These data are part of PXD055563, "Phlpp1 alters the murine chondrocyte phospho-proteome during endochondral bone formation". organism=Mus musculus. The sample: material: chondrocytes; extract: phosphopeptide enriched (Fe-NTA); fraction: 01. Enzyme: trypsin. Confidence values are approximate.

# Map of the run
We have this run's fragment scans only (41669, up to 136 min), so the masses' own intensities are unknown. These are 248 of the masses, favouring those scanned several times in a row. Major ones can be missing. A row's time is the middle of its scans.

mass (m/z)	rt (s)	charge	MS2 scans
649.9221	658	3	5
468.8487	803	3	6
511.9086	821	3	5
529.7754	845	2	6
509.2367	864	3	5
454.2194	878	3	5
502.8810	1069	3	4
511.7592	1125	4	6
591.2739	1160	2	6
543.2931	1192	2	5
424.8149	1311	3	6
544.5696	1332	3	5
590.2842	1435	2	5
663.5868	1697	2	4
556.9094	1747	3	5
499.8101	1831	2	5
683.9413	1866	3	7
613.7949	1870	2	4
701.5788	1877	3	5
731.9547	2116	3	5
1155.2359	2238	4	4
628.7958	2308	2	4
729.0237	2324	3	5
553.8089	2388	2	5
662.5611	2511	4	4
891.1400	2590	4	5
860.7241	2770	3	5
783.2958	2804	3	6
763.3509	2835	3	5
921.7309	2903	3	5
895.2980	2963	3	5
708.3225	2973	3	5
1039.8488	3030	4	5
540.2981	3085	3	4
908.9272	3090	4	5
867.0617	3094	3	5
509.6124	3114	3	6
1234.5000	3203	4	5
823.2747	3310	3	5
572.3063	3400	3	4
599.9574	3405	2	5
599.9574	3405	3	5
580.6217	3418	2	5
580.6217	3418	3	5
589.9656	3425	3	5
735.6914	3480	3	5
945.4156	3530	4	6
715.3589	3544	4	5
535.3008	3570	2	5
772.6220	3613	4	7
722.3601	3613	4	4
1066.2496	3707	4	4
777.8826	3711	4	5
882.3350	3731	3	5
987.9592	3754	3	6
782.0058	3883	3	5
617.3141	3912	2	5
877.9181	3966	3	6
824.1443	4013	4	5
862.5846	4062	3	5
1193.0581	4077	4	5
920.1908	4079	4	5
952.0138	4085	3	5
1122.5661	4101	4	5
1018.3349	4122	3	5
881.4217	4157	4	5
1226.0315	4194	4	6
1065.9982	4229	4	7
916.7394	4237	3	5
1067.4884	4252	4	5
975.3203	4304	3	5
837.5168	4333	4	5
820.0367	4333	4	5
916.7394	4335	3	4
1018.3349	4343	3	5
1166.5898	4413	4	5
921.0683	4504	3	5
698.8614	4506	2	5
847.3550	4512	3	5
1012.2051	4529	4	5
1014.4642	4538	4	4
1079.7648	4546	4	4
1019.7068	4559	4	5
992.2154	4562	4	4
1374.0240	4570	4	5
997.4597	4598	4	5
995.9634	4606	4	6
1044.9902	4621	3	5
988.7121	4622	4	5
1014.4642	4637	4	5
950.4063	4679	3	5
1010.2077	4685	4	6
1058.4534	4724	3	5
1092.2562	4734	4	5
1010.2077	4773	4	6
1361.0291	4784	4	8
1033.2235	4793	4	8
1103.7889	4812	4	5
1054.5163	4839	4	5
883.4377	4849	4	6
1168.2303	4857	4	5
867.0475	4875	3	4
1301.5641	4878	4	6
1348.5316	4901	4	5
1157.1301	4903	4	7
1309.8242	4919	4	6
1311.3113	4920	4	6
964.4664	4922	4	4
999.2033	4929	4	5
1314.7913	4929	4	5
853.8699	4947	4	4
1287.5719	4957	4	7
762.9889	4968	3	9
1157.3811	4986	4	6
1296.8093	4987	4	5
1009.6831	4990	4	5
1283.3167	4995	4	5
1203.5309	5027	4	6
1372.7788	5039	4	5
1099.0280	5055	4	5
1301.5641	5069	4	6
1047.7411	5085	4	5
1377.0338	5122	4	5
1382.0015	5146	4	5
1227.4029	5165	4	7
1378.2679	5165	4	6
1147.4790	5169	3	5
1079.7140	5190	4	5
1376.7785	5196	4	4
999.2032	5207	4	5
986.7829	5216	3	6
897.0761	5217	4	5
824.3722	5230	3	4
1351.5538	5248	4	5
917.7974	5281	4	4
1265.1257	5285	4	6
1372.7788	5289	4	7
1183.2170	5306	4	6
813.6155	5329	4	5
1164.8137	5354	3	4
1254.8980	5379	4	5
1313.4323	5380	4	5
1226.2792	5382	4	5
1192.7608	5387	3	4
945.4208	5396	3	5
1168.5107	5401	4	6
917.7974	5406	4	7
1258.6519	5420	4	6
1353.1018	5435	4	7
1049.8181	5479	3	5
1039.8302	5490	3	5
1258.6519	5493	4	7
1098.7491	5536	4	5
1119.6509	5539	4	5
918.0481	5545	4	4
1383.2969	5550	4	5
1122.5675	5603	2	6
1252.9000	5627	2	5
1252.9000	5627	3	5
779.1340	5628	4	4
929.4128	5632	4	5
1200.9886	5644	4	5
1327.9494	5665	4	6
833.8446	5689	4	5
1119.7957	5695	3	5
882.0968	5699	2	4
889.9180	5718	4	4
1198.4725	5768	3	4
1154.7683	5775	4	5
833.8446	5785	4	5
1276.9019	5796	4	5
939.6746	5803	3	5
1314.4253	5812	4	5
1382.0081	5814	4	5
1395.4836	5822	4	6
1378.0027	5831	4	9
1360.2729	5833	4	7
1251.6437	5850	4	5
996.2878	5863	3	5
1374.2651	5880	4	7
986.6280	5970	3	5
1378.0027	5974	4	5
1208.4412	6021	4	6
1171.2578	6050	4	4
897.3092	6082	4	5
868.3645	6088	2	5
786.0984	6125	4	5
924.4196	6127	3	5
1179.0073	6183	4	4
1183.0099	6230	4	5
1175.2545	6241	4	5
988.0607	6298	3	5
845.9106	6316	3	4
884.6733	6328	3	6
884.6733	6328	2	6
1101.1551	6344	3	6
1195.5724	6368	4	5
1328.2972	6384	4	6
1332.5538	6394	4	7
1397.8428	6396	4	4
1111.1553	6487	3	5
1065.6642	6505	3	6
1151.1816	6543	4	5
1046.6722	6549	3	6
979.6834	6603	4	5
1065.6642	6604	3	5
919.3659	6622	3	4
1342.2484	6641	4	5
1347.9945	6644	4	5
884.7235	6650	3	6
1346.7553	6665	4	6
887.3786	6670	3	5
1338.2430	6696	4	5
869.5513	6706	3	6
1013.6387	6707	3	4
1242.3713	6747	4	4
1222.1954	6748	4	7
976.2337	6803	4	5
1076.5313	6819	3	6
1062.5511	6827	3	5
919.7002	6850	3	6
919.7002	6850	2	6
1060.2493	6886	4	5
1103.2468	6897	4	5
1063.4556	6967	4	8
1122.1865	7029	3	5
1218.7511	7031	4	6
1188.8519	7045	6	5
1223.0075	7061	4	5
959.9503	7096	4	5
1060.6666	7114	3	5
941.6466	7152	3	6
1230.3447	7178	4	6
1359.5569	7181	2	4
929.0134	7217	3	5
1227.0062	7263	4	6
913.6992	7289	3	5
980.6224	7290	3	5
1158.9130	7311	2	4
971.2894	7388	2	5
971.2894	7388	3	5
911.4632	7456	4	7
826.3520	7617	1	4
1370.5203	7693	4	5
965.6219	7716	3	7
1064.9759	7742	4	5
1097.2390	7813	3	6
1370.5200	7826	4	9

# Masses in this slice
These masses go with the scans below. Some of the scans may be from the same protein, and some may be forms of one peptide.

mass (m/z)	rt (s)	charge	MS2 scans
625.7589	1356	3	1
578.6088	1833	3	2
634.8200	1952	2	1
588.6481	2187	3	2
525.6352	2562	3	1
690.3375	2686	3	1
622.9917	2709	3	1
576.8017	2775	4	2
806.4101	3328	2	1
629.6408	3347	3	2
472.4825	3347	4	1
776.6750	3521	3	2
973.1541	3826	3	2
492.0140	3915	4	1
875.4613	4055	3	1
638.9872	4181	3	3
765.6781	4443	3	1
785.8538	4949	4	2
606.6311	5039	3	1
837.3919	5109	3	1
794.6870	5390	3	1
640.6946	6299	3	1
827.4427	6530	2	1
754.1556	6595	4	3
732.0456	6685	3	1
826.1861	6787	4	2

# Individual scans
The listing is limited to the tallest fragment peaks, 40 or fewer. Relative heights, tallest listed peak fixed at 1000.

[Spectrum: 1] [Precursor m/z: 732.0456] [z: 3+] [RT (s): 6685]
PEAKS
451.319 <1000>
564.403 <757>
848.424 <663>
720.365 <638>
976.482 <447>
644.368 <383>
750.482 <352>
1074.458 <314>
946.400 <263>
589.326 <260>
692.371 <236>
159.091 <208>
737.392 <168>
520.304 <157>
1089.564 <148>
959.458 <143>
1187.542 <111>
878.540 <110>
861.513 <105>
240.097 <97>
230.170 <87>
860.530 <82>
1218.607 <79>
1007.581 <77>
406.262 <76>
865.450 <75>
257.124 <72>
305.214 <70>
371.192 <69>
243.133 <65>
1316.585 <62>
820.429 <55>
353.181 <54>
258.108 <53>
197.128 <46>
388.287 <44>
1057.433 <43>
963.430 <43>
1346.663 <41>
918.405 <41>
Call: (tmtpro)-TNS(ph)MQQLEQWIK(tmtpro) (99%)
Matched peaks:
y1 451.319
y2 564.403
b5-H3PO4 848.424
b4-H3PO4 720.365
b6-H3PO4 976.482
y3 750.482
b6 1074.458
b5 946.400
b3-H3PO4 589.326
immonium W 159.091
b2 520.304
b7-H3PO4 1089.564
b7 1187.542
y4 878.540
y4-NH3 861.513
internal EQ-H2O 240.097
y4-H2O 860.530
b8-H3PO4 1218.607
y5 1007.581
b1 406.262
internal QQ 257.124
tag ion 305.214
internal QLE 371.192
internal LE 243.133
b8 1316.585
internal QLE-H2O 353.181
internal EQ 258.108
b6-NH3 1057.433
b9-H3PO4 1346.663
a5 918.405

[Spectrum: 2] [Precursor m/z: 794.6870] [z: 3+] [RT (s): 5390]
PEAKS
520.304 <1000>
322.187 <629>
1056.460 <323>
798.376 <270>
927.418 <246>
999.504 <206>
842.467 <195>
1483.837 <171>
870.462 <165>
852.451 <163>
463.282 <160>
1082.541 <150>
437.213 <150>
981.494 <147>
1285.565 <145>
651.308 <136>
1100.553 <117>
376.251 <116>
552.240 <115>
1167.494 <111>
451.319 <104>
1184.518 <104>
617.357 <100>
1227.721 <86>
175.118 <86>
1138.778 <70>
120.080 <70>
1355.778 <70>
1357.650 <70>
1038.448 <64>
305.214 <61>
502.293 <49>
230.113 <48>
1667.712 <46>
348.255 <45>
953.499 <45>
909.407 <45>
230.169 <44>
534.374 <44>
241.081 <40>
Call: (tmtpro)-ASGPPSS(ph)ETQEEFVDDFR (50%) or (tmtpro)-ASGPPS(ph)SETQEEFVDDFR (50%)
The doubt is over which residue is modified.
Matched peaks for the first candidate:
b3 520.304
y2 322.187
y8 1056.460
y6 798.376
y7 927.418
b8-H3PO4 999.504
b7-H3PO4 870.462
b2 463.282
y3 437.213
y10 1285.565
y5 651.308
b9-H3PO4 1100.553
b1 376.251
y4 552.240
y9-NH3 1167.494
y9 1184.518
b4 617.357
y1 175.118
immonium F 120.080
b11-H3PO4 1357.650
y8-H2O 1038.448
tag ion 305.214
b3-H2O 502.293
internal TQ 230.113
y14-H3PO4 1667.712
a1 348.255
y7-H2O 909.407

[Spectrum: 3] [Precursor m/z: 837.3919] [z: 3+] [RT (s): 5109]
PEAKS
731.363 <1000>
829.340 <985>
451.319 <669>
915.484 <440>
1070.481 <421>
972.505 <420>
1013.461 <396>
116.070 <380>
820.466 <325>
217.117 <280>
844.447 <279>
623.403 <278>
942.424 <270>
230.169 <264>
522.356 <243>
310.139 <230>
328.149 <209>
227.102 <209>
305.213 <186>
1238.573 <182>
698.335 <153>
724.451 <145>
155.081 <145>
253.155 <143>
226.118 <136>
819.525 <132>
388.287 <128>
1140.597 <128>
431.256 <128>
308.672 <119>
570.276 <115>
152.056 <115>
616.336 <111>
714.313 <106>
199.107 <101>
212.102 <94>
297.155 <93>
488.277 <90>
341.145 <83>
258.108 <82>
Call: (tmtpro)-GS(ph)GQDLAGPAPETLEQTEGATP (90%)
Matched peaks:
b5-H3PO4 731.363
b5 829.340
b7-H3PO4 915.484
b8 1070.481
b8-H3PO4 972.505
b7 1013.461
y1 116.070
y2 217.117
b6-H3PO4 844.447
b6 942.424
internal PET-H2O 310.139
internal PET 328.149
internal PE 227.102
tag ion 305.213
b10 1238.573
internal PETLEQ 698.335
internal GP 155.081
internal AGP 226.118
b10-H3PO4 1140.597
b2-H3PO4 431.256
internal PETLE 570.276
b4-H3PO4 616.336
b4 714.313
y2-H2O 199.107
internal AGPA 297.155
b3-H3PO4 488.277
internal EQ 258.108

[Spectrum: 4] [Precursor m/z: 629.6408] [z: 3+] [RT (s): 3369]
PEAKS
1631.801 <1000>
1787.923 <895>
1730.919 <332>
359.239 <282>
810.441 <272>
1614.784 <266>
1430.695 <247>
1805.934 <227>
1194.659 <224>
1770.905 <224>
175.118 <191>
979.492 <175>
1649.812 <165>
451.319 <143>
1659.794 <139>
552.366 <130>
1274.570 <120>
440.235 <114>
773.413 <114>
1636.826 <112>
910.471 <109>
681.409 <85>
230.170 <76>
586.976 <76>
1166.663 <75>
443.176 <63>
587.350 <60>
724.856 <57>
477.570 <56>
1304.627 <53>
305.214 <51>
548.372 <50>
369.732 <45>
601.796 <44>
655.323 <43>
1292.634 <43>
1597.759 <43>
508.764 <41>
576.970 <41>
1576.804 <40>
Call: (tmtpro)-YRADS(ph)HGELDLAR (99%)
Matched peaks:
y3 359.239
b4 810.441
b10-H3PO4 1430.695
y1 175.118
y9-H3PO4 979.492
b5-H3PO4++ 440.235
y7 773.413
y8 910.471
y5 587.350
tag ion 305.214
b8-H3PO4++ 601.796
b6-H3PO4++ 508.764

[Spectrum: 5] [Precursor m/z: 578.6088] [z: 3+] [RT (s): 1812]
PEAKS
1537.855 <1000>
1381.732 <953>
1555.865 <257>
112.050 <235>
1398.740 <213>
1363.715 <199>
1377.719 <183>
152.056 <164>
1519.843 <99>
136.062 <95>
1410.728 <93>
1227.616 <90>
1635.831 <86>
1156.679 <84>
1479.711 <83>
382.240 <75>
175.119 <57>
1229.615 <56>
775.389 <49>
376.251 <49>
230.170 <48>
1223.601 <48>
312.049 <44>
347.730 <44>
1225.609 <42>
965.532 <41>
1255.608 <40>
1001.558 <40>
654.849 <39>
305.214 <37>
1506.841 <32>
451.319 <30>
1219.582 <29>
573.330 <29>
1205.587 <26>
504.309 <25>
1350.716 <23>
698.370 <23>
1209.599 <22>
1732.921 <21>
Call: (tmtpro)-AQS(ph)SDS(ph)SK(tmtpro)R (85%)
Matched peaks:
y4-H3PO4++ 382.240
y1 175.119
b5-H3PO4 775.389
b1 376.251
y3++ 347.730
y6-H3PO4 965.532
tag ion 305.214
b3-H3PO4 573.330
b2 504.309

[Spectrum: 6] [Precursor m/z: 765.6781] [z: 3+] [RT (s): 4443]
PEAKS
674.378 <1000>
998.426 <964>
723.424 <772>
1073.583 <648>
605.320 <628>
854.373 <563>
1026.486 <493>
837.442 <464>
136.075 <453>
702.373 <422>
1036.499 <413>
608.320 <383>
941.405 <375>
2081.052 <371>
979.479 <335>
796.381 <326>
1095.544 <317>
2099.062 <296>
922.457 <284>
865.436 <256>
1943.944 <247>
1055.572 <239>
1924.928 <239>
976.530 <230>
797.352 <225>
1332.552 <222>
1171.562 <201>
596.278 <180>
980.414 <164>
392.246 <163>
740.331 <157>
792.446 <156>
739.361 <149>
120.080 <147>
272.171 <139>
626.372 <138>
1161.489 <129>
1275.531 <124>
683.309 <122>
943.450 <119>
Call: (tmtpro)-STDMGFT(ph)PPSS(ph)PPTRPR (95%)
Matched peaks:
y6 723.424
y10-H3PO4 1073.583
b7-H3PO4 1026.486
b3 608.320
b5 796.381
y9-H3PO4 976.530
y10 1171.562
b1 392.246
y7-H3PO4 792.446
b4 739.361
immonium F 120.080
y2 272.171
y5 626.372
b6 943.450

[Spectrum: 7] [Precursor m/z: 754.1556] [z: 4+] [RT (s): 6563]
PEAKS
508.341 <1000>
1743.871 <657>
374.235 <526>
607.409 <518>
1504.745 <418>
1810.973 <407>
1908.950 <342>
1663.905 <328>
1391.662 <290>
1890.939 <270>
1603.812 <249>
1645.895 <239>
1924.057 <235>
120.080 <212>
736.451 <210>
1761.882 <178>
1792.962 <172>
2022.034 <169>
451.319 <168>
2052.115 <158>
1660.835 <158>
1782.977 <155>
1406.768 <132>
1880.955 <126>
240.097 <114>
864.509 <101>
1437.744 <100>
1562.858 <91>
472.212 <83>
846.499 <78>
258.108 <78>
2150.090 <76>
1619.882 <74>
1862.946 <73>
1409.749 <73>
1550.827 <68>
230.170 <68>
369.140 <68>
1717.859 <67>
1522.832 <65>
Call: (tmtpro)-S(ph)PPGSARPQELVGTFIQQEVGK(tmtpro) (99%)
Matched peaks:
y2 508.341
b14-H2O 1743.871
y3 607.409
b11 1504.745
b15-H3PO4 1810.973
b15 1908.950
b14-H3PO4 1663.905
b10 1391.662
b15-H2O 1890.939
b12 1603.812
b16-H3PO4 1924.057
immonium F 120.080
y4 736.451
b14 1761.882
b16 2022.034
y1 451.319
b17-H3PO4 2052.115
b13 1660.835
b11-H3PO4 1406.768
a15 1880.955
internal QE-H2O 240.097
y5 864.509
b13-H3PO4 1562.858
b1 472.212
y5-H2O 846.499
internal QE 258.108
b17 2150.090

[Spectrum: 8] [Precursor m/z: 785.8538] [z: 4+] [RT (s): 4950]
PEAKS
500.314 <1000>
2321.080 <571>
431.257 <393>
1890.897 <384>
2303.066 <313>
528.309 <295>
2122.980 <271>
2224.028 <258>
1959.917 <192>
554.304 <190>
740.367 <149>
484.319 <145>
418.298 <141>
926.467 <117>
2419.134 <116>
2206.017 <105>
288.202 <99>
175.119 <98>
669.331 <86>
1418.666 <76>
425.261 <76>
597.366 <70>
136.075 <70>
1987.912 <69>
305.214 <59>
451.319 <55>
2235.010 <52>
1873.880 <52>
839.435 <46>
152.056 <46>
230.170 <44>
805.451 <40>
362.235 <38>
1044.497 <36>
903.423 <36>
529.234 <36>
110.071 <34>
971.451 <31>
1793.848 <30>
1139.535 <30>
Call: (tmtpro)-GS(ph)PPPTYS(ph)PSMRPTYMSVADEHLR (55%) or (tmtpro)-GS(ph)PPPT(ph)YSPSMRPTYMSVADEHLR (15%) or (tmtpro)-GS(ph)PPPTY(ph)SPSMRPTYMSVADEHLR (15%) or (tmtpro)-GS(ph)PPPTYSPS(ph)MRPTYMSVADEHLR (10%)
The doubt is over which residue is modified.
Matched peaks for the first candidate:
b2-H3PO4 431.257
b18-H3PO4 2303.066
b3-H3PO4 528.309
y4 554.304
y6 740.367
y8 926.467
y2 288.202
y1 175.119
y5 669.331
y12 1418.666
y3 425.261
immonium Y 136.075
tag ion 305.214
y7 839.435
b1 362.235
b6-H2O 903.423
b2 529.234
immonium H 110.071

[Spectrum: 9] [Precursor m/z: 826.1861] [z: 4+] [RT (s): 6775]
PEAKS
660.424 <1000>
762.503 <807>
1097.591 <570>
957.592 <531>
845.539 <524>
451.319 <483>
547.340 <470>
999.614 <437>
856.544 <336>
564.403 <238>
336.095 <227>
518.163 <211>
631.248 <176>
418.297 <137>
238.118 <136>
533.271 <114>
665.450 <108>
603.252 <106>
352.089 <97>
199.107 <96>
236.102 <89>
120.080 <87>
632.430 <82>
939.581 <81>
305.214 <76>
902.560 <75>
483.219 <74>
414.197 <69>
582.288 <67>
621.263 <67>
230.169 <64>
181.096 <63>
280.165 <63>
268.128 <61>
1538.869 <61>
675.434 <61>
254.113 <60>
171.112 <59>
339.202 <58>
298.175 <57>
Call: (tmtpro)-IEIPVTPTSQSVPSS(ph)PSIPGT(ph)PTLK(tmtpro) (40%) or (tmtpro)-IEIPVTPTSQS(ph)VPSSPSIPGT(ph)PTLK(tmtpro) (15%) or (tmtpro)-IEIPVTPTS(ph)QSVPSSPSIPGT(ph)PTLK(tmtpro) (15%) or (tmtpro)-IEIPVTPTSQSVPS(ph)SPSIPGT(ph)PTLK(tmtpro) (10%)
The doubt is over which residue is modified.
Matched peaks for the first candidate:
b3 660.424
y4 762.503
y7 1097.591
b6 957.592
y5-H3PO4 845.539
y1 451.319
b2 547.340
y7-H3PO4 999.614
b5 856.544
y2 564.403
internal PGT(ph) 336.095
b1 418.297
y3 665.450
internal PSS(ph) 352.089
internal TP 199.107
a3 632.430
b6-H2O 939.581
tag ion 305.214
y6-H3PO4 902.560
internal PTSQ 414.197
internal TP-H2O 181.096
internal PVT-H2O 280.165
b12-H2O 1538.869
internal TP-CO 171.112
internal PVT 298.175

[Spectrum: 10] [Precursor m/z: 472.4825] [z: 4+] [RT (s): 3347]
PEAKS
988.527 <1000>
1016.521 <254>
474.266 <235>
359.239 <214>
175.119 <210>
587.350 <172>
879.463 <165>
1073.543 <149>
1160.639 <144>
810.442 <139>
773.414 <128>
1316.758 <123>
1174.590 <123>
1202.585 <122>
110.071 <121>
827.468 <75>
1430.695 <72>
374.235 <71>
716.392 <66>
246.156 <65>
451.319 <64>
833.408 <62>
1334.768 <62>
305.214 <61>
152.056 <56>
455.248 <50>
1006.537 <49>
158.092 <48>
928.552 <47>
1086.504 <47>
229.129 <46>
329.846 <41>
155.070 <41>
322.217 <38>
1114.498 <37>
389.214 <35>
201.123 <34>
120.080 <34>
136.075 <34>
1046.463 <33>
The same neutral mass as scan 4, at another charge and at about the same time. Shared peaks include scan 4's b4, y1, y3, y5 and y7.
Call: (tmtpro)-YRADS(ph)HGELDLAR (99%)
Matched peaks:
b6-H3PO4 1016.521
y4 474.266
y3 359.239
y1 175.119
y5 587.350
b5-H3PO4 879.463
b7-H3PO4 1073.543
b4 810.442
y7 773.414
b8-H3PO4 1202.585
immonium H 110.071
b10-H3PO4 1430.695
y6 716.392
y2 246.156
tag ion 305.214
y1-NH3 158.092
a6 1086.504
y2-NH3 229.129
b6 1114.498
immonium Y 136.075

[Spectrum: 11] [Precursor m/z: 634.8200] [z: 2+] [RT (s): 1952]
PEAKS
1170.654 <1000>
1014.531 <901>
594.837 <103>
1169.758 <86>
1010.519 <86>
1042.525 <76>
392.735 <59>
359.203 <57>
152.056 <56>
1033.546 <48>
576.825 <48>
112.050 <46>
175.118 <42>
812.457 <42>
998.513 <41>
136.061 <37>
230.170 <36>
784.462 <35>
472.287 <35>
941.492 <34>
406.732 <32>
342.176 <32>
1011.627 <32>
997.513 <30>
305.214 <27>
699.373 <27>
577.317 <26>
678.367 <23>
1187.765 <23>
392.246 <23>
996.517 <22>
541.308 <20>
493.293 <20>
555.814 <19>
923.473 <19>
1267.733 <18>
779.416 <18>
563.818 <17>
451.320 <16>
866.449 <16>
Call: (tmtpro)-STHS(ph)LPSR (90%)
Matched peaks:
y3 359.203
y1 175.118
b5-H3PO4 812.457
y4 472.287
b5-H3PO4++ 406.732
y3-NH3 342.176
tag ion 305.214
b4-H3PO4 699.373
y6-H3PO4 678.367
b1 392.246
y5-H3PO4 541.308
b2 493.293
y7-H3PO4 779.416

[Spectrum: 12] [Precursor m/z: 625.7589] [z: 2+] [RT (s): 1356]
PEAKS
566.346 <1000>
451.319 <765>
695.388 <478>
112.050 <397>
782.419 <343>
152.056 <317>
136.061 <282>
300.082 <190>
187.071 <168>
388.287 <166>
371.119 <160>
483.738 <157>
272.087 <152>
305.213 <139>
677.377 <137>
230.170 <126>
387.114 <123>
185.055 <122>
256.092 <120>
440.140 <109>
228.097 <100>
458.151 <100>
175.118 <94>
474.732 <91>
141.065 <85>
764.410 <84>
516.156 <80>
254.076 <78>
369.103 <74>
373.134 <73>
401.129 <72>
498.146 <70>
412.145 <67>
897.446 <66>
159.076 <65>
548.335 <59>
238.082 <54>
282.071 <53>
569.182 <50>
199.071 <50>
Call: no confident match

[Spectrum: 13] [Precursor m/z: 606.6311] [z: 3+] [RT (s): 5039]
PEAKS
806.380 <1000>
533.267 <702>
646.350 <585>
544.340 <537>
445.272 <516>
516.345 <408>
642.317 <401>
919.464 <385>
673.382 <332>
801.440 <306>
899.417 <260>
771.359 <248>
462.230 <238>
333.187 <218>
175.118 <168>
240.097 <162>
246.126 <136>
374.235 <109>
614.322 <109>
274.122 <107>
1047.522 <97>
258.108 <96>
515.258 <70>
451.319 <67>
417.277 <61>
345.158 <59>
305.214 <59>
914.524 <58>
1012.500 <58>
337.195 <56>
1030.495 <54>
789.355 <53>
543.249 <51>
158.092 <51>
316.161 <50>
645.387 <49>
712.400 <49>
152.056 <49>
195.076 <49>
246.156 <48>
Call: (tmtpro)-S(ph)AVEQLC(cam)LAESAR (99%)
Matched peaks:
y7 806.380
y5 533.267
y6 646.350
b3-H3PO4 544.340
b2-H3PO4 445.272
b3 642.317
y8 919.464
b4-H3PO4 673.382
b5-H3PO4 801.440
b5 899.417
b4 771.359
y4 462.230
y3 333.187
y1 175.118
internal EQ-H2O 240.097
internal LC(cam)-CO 246.126
a3 614.322
internal LC(cam) 274.122
y9 1047.522
internal EQ 258.108
a2 515.258
internal C(cam)LA 345.158
tag ion 305.214
b6-H3PO4 914.524
b6 1012.500
y9-NH3 1030.495
y7-NH3 789.355
b2 543.249
y1-NH3 158.092
y3-NH3 316.161
y2 246.156

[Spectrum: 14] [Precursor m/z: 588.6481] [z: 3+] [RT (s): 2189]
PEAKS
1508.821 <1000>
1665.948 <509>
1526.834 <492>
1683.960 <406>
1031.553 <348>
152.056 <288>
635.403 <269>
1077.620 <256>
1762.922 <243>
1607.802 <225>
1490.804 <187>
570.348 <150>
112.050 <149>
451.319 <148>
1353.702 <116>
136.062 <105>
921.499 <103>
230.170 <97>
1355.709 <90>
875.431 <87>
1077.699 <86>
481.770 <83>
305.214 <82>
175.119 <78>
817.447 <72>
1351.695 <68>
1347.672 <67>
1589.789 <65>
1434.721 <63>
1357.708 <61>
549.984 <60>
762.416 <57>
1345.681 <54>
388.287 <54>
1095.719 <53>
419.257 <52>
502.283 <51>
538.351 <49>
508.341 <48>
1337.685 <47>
Call: (tmtpro)-NVGSSGRS(ph)PSK(tmtpro) (90%)
Matched peaks:
b8-H3PO4 1031.553
y3 635.403
y1 451.319
b7++ 481.770
tag ion 305.214
y10 1345.681
b1 419.257
y2 538.351

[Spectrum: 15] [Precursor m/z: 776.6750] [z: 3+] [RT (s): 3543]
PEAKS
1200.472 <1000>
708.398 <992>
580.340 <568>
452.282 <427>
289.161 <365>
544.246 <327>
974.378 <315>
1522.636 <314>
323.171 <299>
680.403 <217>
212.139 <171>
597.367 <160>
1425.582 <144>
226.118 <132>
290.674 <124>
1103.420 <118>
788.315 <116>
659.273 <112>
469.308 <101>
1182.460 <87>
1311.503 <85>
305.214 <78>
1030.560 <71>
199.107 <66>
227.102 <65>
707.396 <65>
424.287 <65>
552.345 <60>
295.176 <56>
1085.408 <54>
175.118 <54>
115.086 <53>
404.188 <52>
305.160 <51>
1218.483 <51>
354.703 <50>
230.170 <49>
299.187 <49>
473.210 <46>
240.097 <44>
Call: (tmtpro)-FQQPPQPEGEEDAS(ph)DGGR (99%)
Matched peaks:
y12-H3PO4 1200.472
b3 708.398
b2 580.340
b1 452.282
y3 289.161
y6-H3PO4 544.246
y10-H3PO4 974.378
y15-H3PO4 1522.636
internal QPP 323.171
a3 680.403
y14-H3PO4 1425.582
internal QP 226.118
y11-H3PO4 1103.420
y8-H3PO4 788.315
y7-H3PO4 659.273
tag ion 305.214
b6 1030.560
internal PE-CO 199.107
internal PE 227.102
a1 424.287
a2 552.345
y1 175.118
y4 404.188
y5-H3PO4 473.210

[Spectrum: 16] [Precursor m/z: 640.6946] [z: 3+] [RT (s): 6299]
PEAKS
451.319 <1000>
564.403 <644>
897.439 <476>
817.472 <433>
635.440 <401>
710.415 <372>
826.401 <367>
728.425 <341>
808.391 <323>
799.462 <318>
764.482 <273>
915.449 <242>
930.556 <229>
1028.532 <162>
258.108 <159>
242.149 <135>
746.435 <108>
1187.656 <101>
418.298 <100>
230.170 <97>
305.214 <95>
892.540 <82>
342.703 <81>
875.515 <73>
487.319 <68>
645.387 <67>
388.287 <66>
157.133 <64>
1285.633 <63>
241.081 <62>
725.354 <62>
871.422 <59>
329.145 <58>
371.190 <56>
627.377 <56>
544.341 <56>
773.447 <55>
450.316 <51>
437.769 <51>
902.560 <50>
Call: (tmtpro)-IS(ph)GTTALQEALK(tmtpro) (98%)
Matched peaks:
y1 451.319
y2 564.403
b6-H2O 897.439
b6-H3PO4 817.472
y3 635.440
b5-H2O 826.401
y4 764.482
b6 915.449
b7-H3PO4 930.556
b7 1028.532
internal QE 258.108
internal LQ 242.149
b5-H3PO4 746.435
b9-H3PO4 1187.656
b1 418.298
tag ion 305.214
y5 892.540
y5-NH3 875.515
b2-H3PO4 487.319
b4-H3PO4 645.387
b9 1285.633
b4-H2O 725.354
internal QEA 329.145
internal LQE 371.190
b3-H3PO4 544.341
y5-H2O++ 437.769

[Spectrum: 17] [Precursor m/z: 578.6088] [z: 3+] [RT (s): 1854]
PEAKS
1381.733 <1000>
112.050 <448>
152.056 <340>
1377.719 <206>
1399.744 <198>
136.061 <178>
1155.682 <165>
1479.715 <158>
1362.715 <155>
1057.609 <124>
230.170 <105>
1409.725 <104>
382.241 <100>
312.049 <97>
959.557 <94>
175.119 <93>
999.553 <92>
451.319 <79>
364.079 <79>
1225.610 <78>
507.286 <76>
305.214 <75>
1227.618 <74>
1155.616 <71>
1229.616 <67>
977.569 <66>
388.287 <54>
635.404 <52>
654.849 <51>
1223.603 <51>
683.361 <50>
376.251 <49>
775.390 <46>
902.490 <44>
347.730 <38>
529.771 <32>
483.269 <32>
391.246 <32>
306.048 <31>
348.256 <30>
Same precursor as scan 5. Shared peaks include that scan's b1, y1 and y3++.
Call: (tmtpro)-AQS(ph)SDS(ph)SK(tmtpro)R (75%) or (tmtpro)-AQSS(ph)DS(ph)SK(tmtpro)R (5%)
The doubt is over which residue is modified.
Matched peaks for the first candidate:
y4-H3PO4++ 382.241
y1 175.119
tag ion 305.214
b1 376.251
b5-H3PO4 775.390
y3++ 347.730
y6-H3PO4++ 483.269
a1 348.256

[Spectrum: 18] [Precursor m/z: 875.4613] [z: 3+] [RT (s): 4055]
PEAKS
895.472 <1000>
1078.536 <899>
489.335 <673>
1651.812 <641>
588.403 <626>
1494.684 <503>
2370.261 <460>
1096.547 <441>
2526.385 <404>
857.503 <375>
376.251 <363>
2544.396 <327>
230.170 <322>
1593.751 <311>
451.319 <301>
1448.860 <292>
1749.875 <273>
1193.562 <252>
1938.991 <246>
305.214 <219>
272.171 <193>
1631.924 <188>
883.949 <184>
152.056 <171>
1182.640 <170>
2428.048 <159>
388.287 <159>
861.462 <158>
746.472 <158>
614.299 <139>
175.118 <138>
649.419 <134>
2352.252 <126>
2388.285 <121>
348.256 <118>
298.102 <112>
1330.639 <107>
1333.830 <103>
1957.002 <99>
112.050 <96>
Call: (tmtpro)-AIVPESK(tmtpro)N(deam)GGS(ph)PALNNNPR (90%)
Matched peaks:
y8 895.472
y11-H3PO4 1078.536
b2 489.335
b3 588.403
b1 376.251
b8 1448.860
y12-H3PO4 1193.562
y16-H3PO4 1938.991
tag ion 305.214
y2 272.171
b11-H3PO4 1631.924
internal PESK(tmtpro)N(deam) 861.462
y5 614.299
y1 175.118
a1 348.256
b7 1333.830

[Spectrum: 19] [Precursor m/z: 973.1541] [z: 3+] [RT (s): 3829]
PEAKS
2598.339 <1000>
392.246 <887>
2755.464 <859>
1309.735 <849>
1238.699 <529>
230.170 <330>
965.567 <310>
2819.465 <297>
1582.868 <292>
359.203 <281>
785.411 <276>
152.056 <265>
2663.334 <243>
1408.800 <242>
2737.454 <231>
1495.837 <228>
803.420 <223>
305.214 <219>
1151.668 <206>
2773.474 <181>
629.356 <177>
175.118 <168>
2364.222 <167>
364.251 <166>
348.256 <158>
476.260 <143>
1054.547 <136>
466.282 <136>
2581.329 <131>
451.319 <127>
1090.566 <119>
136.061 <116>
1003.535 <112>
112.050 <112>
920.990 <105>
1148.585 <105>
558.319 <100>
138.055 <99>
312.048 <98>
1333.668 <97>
Call: (tmtpro)-SPS(ph)ASSLSSM(ox)SSVASSVSSK(tmtpro)PSR (55%) or (tmtpro)-SPSAS(ph)SLSSM(ox)SSVASSVSSK(tmtpro)PSR (25%) or (tmtpro)-SPSASS(ph)LSSM(ox)SSVASSVSSK(tmtpro)PSR (15%)
The doubt is over which residue is modified.
Matched peaks for the first candidate:
b1 392.246
y10 1309.735
y9 1238.699
y6 965.567
y13 1582.868
y3 359.203
y11 1408.800
y12 1495.837
b6-H3PO4 803.420
tag ion 305.214
y8 1151.668
b4-H3PO4 629.356
y1 175.118
a1 364.251
b9-H3PO4 1090.566
b8-H3PO4 1003.535
b3-H3PO4 558.319

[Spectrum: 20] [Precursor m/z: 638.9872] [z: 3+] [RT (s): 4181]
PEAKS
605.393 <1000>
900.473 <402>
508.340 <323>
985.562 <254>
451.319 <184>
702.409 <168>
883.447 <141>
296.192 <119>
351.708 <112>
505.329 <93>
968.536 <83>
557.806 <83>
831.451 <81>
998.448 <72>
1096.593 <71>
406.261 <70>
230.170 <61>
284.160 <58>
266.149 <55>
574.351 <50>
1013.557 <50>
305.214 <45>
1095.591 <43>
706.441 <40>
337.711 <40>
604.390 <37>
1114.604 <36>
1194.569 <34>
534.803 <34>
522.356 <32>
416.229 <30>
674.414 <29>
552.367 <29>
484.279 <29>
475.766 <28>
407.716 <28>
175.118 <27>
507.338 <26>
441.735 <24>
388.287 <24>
Call: (tmtpro)-TVS(ph)QES(ph)LTPGK(tmtpro) (98%)
Matched peaks:
y3 605.393
y2 508.340
y1 451.319
b4-H3PO4 702.409
b2 505.329
b5-H3PO4 831.451
b6-H3PO4 998.448
b1 406.261
b3-H3PO4 574.351
tag ion 305.214
y4 706.441

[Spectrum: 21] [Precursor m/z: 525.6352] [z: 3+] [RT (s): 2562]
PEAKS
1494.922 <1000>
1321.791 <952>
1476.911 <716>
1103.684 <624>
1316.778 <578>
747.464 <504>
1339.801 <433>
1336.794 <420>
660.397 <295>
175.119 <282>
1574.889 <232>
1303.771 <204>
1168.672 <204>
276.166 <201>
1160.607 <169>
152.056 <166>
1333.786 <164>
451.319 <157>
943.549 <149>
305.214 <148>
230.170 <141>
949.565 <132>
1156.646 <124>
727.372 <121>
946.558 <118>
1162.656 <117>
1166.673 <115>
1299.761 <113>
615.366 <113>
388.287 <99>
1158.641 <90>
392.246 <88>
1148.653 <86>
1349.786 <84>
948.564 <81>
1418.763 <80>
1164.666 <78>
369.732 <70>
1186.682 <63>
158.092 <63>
Call: (tmtpro)-S(ph)PSK(tmtpro)AVAAR (65%) or (tmtpro)-SPS(ph)K(tmtpro)AVAAR (20%)
The doubt is over which residue is modified.
Matched peaks for the first candidate:
y8 1103.684
y1 175.119
parent 1574.889
tag ion 305.214
y1-NH3 158.092

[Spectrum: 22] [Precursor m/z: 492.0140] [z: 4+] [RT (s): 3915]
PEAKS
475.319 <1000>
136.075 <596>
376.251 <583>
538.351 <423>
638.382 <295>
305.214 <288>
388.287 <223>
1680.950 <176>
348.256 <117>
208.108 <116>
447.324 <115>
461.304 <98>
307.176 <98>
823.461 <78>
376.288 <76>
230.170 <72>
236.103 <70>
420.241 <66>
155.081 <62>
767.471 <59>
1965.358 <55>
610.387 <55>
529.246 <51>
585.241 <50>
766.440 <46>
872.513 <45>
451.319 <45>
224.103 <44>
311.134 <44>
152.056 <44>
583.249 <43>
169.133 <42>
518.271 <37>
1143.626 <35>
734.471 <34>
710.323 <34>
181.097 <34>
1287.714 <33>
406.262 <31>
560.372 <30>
Call: (tmtpro)-AVYQGPGSS(ph)PVK(tmtpro)S (80%) or (tmtpro)-AVYQGPGS(ph)SPVK(tmtpro)S (15%)
The doubt is over which residue is modified.
Matched peaks for the first candidate:
b2 475.319
immonium Y 136.075
b1 376.251
y2 538.351
b3 638.382
tag ion 305.214
a1 348.256
a2 447.324
b5 823.461
internal GP 155.081
a3 610.387
b4 766.440
y4 734.471

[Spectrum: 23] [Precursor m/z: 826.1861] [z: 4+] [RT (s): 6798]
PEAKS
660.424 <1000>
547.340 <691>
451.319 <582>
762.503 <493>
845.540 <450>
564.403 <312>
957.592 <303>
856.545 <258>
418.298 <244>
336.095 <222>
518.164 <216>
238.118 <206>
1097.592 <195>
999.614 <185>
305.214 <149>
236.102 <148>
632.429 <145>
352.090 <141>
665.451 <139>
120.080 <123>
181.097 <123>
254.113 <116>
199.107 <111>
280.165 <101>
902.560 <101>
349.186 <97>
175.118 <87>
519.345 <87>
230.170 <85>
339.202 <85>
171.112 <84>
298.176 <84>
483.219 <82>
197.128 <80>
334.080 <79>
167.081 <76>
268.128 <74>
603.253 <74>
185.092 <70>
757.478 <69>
Call: (tmtpro)-IEIPVTPTSQSVPSS(ph)PSIPGT(ph)PTLK(tmtpro) (45%) or (tmtpro)-IEIPVTPTS(ph)QSVPSSPSIPGT(ph)PTLK(tmtpro) (10%) or (tmtpro)-IEIPVTPTSQSVPSSPS(ph)IPGT(ph)PTLK(tmtpro) (10%) or (tmtpro)-IEIPVTPTSQS(ph)VPSSPSIPGT(ph)PTLK(tmtpro) (10%)
The doubt is over which residue is modified.
Matched peaks for the first candidate:
b3 660.424
b2 547.340
y1 451.319
y4 762.503
y5-H3PO4 845.540
y2 564.403
b6 957.592
b5 856.545
b1 418.298
internal PGT(ph) 336.095
y7 1097.592
y7-H3PO4 999.614
tag ion 305.214
a3 632.429
internal PSS(ph) 352.090
y3 665.451
internal TP-H2O 181.097
internal TP 199.107
internal PVT-H2O 280.165
y6-H3PO4 902.560
a2 519.345
internal TP-CO 171.112
internal PVT 298.176
internal PV 197.128
internal PSS(ph)-H2O 334.080
internal PS-H2O 167.081
internal PS 185.092
b4 757.478

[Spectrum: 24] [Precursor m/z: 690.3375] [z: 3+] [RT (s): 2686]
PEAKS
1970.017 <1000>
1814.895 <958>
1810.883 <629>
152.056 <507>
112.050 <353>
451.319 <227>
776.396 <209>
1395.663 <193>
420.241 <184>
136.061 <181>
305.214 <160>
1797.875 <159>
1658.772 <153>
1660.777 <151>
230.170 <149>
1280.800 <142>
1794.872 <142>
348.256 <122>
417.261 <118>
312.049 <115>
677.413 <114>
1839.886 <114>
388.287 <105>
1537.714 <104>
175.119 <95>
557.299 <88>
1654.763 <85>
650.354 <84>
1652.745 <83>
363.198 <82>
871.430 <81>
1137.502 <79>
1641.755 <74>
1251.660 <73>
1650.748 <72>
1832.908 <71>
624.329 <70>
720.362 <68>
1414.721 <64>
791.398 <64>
Call: (tmtpro)-DHYAYS(ph)DRPEK(tmtpro) (98%)
Matched peaks:
y1 451.319
y10-H3PO4++ 776.396
b1 420.241
tag ion 305.214
y4++ 417.261
y3 677.413
b2 557.299
y8-H3PO4 1251.660
b3 720.362
y9-H3PO4 1414.721
b4 791.398

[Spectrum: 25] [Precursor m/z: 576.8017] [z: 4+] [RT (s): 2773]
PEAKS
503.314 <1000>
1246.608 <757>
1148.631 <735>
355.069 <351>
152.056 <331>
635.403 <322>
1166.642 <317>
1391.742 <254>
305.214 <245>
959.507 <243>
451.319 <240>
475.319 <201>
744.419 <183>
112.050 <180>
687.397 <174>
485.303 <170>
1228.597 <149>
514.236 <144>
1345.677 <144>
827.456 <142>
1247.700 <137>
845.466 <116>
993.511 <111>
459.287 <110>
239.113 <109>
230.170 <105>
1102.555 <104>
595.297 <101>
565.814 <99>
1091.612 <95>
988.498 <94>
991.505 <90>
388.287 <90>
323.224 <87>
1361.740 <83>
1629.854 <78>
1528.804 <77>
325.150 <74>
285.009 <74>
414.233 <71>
Relative to scan 14, the neutral mass is about 540.26 Da heavier. Shared peaks include scan 14's y1, y3 and y10. Shifted by that mass: that scan's b1 to 959.507 (b7 here).
Call: (tmtpro)-PTPSGTNVGSSGRS(ph)PSK(tmtpro) (85%) or (tmtpro)-PTPSGTNVGSS(ph)GRSPSK(tmtpro) (10%)
The doubt is over which residue is modified.
Matched peaks for the first candidate:
b2 503.314
y9 1246.608
y9-H3PO4 1148.631
y3 635.403
tag ion 305.214
b7 959.507
y1 451.319
a2 475.319
b5 744.419
b4 687.397
b2-H2O 485.303
y9-H2O 1228.597
y10 1345.677
b6-H2O 827.456
y10-H3PO4 1247.700
b6 845.466
y7 1102.555
y8++ 595.297
y8-H3PO4 1091.612
y11-H3PO4 1361.740

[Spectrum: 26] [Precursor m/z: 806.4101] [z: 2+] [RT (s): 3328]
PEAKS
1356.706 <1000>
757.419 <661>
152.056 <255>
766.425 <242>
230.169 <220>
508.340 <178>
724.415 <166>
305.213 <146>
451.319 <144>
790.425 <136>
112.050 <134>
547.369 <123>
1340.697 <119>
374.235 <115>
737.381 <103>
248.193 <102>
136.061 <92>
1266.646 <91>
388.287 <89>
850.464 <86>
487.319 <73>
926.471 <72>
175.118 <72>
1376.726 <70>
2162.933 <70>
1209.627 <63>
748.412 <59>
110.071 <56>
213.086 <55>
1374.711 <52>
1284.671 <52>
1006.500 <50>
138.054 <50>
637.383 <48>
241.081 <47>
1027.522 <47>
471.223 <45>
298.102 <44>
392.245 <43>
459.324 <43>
Call: (tmtpro)-S(ph)LTSDSEGK(tmtpro) (85%) or (tmtpro)-SLT(ph)SDSEGK(tmtpro) (10%)
The doubt is over which residue is modified.
Matched peaks for the first candidate:
parent-H3PO4++ 757.419
y2 508.340
y4 724.415
tag ion 305.213
y1 451.319
b5-H3PO4 790.425
b2-H3PO4 487.319
y6 926.471
b7-H3PO4 1006.500
y3 637.383
y7 1027.522

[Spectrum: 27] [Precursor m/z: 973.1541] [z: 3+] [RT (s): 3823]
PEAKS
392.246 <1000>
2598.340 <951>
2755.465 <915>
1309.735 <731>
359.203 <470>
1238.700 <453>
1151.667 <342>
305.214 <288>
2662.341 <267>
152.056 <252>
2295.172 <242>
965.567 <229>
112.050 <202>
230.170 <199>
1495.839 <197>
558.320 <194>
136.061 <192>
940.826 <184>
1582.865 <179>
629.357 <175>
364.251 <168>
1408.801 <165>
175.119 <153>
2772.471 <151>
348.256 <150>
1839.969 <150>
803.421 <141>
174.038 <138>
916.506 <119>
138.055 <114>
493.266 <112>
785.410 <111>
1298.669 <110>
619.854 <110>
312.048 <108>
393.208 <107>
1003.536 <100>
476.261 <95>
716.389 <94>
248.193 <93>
Call: (tmtpro)-SPS(ph)ASSLSSM(ox)SSVASSVSSK(tmtpro)PSR (60%) or (tmtpro)-SPSAS(ph)SLSSM(ox)SSVASSVSSK(tmtpro)PSR (20%) or (tmtpro)-SPSASS(ph)LSSM(ox)SSVASSVSSK(tmtpro)PSR (10%)
The doubt is over which residue is modified.
Matched peaks for the first candidate:
b1 392.246
y10 1309.735
y3 359.203
y9 1238.700
y8 1151.667
tag ion 305.214
y6 965.567
y12 1495.839
b3-H3PO4 558.320
y13 1582.865
b4-H3PO4 629.357
a1 364.251
y11 1408.801
y1 175.119
y16-CH4SO 1839.969
b6-H3PO4 803.421
b7-H3PO4 916.506
y9++ 619.854
b8-H3PO4 1003.536
b5-H3PO4 716.389

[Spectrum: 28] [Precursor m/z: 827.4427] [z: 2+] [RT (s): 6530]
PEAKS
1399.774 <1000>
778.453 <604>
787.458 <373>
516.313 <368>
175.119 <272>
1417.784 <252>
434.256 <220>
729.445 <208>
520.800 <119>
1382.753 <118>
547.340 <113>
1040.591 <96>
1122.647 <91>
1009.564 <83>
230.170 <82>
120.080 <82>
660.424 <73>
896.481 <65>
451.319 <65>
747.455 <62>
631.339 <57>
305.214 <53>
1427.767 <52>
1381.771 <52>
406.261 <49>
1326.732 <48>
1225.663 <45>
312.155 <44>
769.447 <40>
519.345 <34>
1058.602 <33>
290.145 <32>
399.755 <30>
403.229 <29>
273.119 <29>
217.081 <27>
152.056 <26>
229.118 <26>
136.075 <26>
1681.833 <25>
Call: (tmtpro)-EILS(ph)PVDIIDR (99%)
Matched peaks:
parent-H3PO4++ 778.453
y4 516.313
y1 175.119
b1 434.256
b4-H3PO4 729.445
b2 547.340
b7-H3PO4 1040.591
y10-H3PO4 1122.647
y9-H3PO4 1009.564
b3 660.424
y8-H3PO4 896.481
y5 631.339
tag ion 305.214
a1 406.261
internal PVD 312.155
a2 519.345
y2 290.145
y3 403.229
y2-NH3 273.119
internal DI 229.118

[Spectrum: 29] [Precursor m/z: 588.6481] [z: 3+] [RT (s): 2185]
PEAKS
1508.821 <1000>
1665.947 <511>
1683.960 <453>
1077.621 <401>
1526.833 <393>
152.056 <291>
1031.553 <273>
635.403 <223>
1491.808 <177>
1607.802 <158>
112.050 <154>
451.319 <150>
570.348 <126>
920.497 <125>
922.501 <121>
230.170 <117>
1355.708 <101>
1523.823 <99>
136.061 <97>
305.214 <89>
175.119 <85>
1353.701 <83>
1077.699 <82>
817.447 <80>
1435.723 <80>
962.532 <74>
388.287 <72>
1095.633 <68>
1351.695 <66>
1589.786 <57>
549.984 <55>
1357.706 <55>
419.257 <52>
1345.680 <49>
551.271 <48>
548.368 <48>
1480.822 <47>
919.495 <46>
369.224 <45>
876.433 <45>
Same precursor as scan 14 and at about the same time. Recurring here: that scan's b1, y1, y3 and y10.
Call: (tmtpro)-NVGSSGRS(ph)PSK(tmtpro) (55%)
Matched peaks:
b8-H3PO4 1031.553
y3 635.403
y1 451.319
tag ion 305.214
b7 962.532
b1 419.257
y10 1345.680

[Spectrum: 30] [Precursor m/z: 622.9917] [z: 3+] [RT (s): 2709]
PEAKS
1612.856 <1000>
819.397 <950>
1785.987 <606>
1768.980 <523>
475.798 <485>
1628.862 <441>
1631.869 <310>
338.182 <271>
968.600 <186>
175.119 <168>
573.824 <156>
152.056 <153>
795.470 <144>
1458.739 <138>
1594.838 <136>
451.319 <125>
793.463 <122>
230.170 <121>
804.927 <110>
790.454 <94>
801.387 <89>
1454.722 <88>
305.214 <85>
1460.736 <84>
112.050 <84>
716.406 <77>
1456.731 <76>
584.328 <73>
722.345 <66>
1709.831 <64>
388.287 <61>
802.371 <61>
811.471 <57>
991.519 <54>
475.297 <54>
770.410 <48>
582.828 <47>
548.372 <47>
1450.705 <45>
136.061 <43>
Call: (tmtpro)-SK(tmtpro)GS(ph)PPGTEYR (80%) or (tmtpro)-S(ph)K(tmtpro)GSPPGTEYR (10%)
The doubt is over which residue is modified.
Matched peaks for the first candidate:
y7 819.397
b4-H3PO4++ 475.798
y2 338.182
y1 175.119
y7-H2O 801.387
tag ion 305.214
b9-H3PO4++ 716.406
y6 722.345
y7-NH3 802.371

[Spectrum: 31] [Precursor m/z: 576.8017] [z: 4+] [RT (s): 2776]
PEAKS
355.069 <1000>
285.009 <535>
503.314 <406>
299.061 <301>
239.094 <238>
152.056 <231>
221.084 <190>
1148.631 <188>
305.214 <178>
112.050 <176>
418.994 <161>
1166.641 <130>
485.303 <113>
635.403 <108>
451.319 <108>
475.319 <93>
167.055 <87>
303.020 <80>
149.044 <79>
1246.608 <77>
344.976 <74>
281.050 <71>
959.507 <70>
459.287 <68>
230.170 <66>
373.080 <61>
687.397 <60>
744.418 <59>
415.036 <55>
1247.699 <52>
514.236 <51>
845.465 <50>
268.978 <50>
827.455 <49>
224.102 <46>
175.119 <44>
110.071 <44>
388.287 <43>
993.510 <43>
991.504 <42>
The same precursor as scan 25 and at about the same time. The peaks in common include that scan's b2, b4, b5, b6, b7, y1, y3 and y9.
Call: (tmtpro)-PTPSGTNVGSSGRS(ph)PSK(tmtpro) (65%) or (tmtpro)-PTPSGTNVGSS(ph)GRSPSK(tmtpro) (15%) or (tmtpro)-PTPSGTNVGS(ph)SGRSPSK(tmtpro) (15%)
The doubt is over which residue is modified.
Matched peaks for the first candidate:
b2 503.314
y9-H3PO4 1148.631
tag ion 305.214
b2-H2O 485.303
y3 635.403
y1 451.319
a2 475.319
y9 1246.608
b7 959.507
b4 687.397
b5 744.418
y10-H3PO4 1247.699
b6 845.465
b6-H2O 827.455

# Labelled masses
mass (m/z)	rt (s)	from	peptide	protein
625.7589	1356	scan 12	unlabelled	-
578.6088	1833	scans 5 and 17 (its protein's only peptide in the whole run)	(tmtpro)-AQS(ph)SDS(ph)SK(tmtpro)R	Vps51 (rests on one peptide)
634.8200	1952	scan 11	(tmtpro)-STHS(ph)LPSR	Sec16a
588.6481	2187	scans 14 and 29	(tmtpro)-NVGSSGRS(ph)PSK(tmtpro)	Sec61b
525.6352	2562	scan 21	(tmtpro)-S(ph)PSK(tmtpro)AVAAR (site uncertain)	Sec61b
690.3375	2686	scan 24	(tmtpro)-DHYAYS(ph)DRPEK(tmtpro)	Sec16a
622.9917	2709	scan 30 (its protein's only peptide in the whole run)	(tmtpro)-SK(tmtpro)GS(ph)PPGTEYR (site uncertain)	Zc3h6 (rests on one peptide)
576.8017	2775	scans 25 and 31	(tmtpro)-PTPSGTNVGSSGRS(ph)PSK(tmtpro) (site uncertain)	Sec61b
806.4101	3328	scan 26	(tmtpro)-S(ph)LTSDSEGK(tmtpro) (site uncertain)	Sec16a
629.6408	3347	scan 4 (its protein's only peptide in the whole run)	(tmtpro)-YRADS(ph)HGELDLAR	Acot1 (or a close relative) (rests on one peptide)
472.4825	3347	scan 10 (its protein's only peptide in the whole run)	(tmtpro)-YRADS(ph)HGELDLAR	Acot1 (or a close relative) (rests on one peptide)
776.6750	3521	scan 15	(tmtpro)-FQQPPQPEGEEDAS(ph)DGGR	Nsun2
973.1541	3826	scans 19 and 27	(tmtpro)-SPS(ph)ASSLSSM(ox)SSVASSVSSK(tmtpro)PSR (site uncertain)	Clip1
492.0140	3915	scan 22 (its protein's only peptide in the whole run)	(tmtpro)-AVYQGPGSS(ph)PVK(tmtpro)S (site uncertain)	Comt (rests on one peptide)
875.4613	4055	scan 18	(tmtpro)-AIVPESK(tmtpro)N(deam)GGS(ph)PALNNNPR	Plpp3
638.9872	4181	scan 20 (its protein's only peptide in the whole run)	(tmtpro)-TVS(ph)QES(ph)LTPGK(tmtpro)	Nexn (rests on one peptide)
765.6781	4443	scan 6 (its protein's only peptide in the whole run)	(tmtpro)-STDMGFT(ph)PPSS(ph)PPTRPR	Kif21b (rests on one peptide)
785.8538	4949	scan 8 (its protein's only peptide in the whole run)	(tmtpro)-GS(ph)PPPTYS(ph)PSMRPTYMSVADEHLR (site uncertain)	Ttyh2 (rests on one peptide)
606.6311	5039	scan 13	(tmtpro)-S(ph)AVEQLC(cam)LAESAR	Plekha5
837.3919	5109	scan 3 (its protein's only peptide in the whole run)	(tmtpro)-GS(ph)GQDLAGPAPETLEQTEGATP	Pde7b (rests on one peptide)
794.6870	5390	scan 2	(tmtpro)-ASGPPSS(ph)ETQEEFVDDFR (site uncertain)	Clip1
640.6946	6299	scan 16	(tmtpro)-IS(ph)GTTALQEALK(tmtpro)	Clip1 (or a close relative)
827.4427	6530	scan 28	(tmtpro)-EILS(ph)PVDIIDR	Plpp3
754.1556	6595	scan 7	(tmtpro)-S(ph)PPGSARPQELVGTFIQQEVGK(tmtpro)	Sec16a
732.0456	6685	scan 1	(tmtpro)-TNS(ph)MQQLEQWIK(tmtpro)	Plekha5
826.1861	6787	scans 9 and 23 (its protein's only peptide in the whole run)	(tmtpro)-IEIPVTPTSQSVPSS(ph)PSIPGT(ph)PTLK(tmtpro) (only a guess)	Pcif1, if the peptide is right (rests on one peptide)

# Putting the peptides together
- Scans 1 and 13: 2 peptides of Pleckstrin homology domain containing, family A member 5 (Plekha5, E9Q6H8). These scans cover residues 415-426 and 1050-1062 of its 1269 residues.
- Scans 2, 16, 19 and 27: 3 peptides of CAP-Gly domain-containing linker protein 1 (Clip1, Q922J3). These scans cover residues 42-59, 309-331 and 346-357 of its 1391 residues. 1 of the peptides could also come from a close relative.
- Scans 7, 11, 24 and 26: 4 peptides of Protein transport protein Sec16A (Sec16a, E9QAT4). These scans cover residues 554-575, 1318-1328, 1374-1381 and 2101-2109 of its 2357 residues.
- Scans 14, 21, 25 and 31: 3 peptides of Protein transport protein Sec61 subunit beta (Sec61b, Q9CQS8). These scans cover residues 4-25 of its 96 residues. Scan 29 may belong here too.
- Scans 18 and 28: 2 peptides of Phospholipid phosphatase 3 (Plpp3, Q99JY8). These scans cover residues 9-27 and 295-305 of its 312 residues.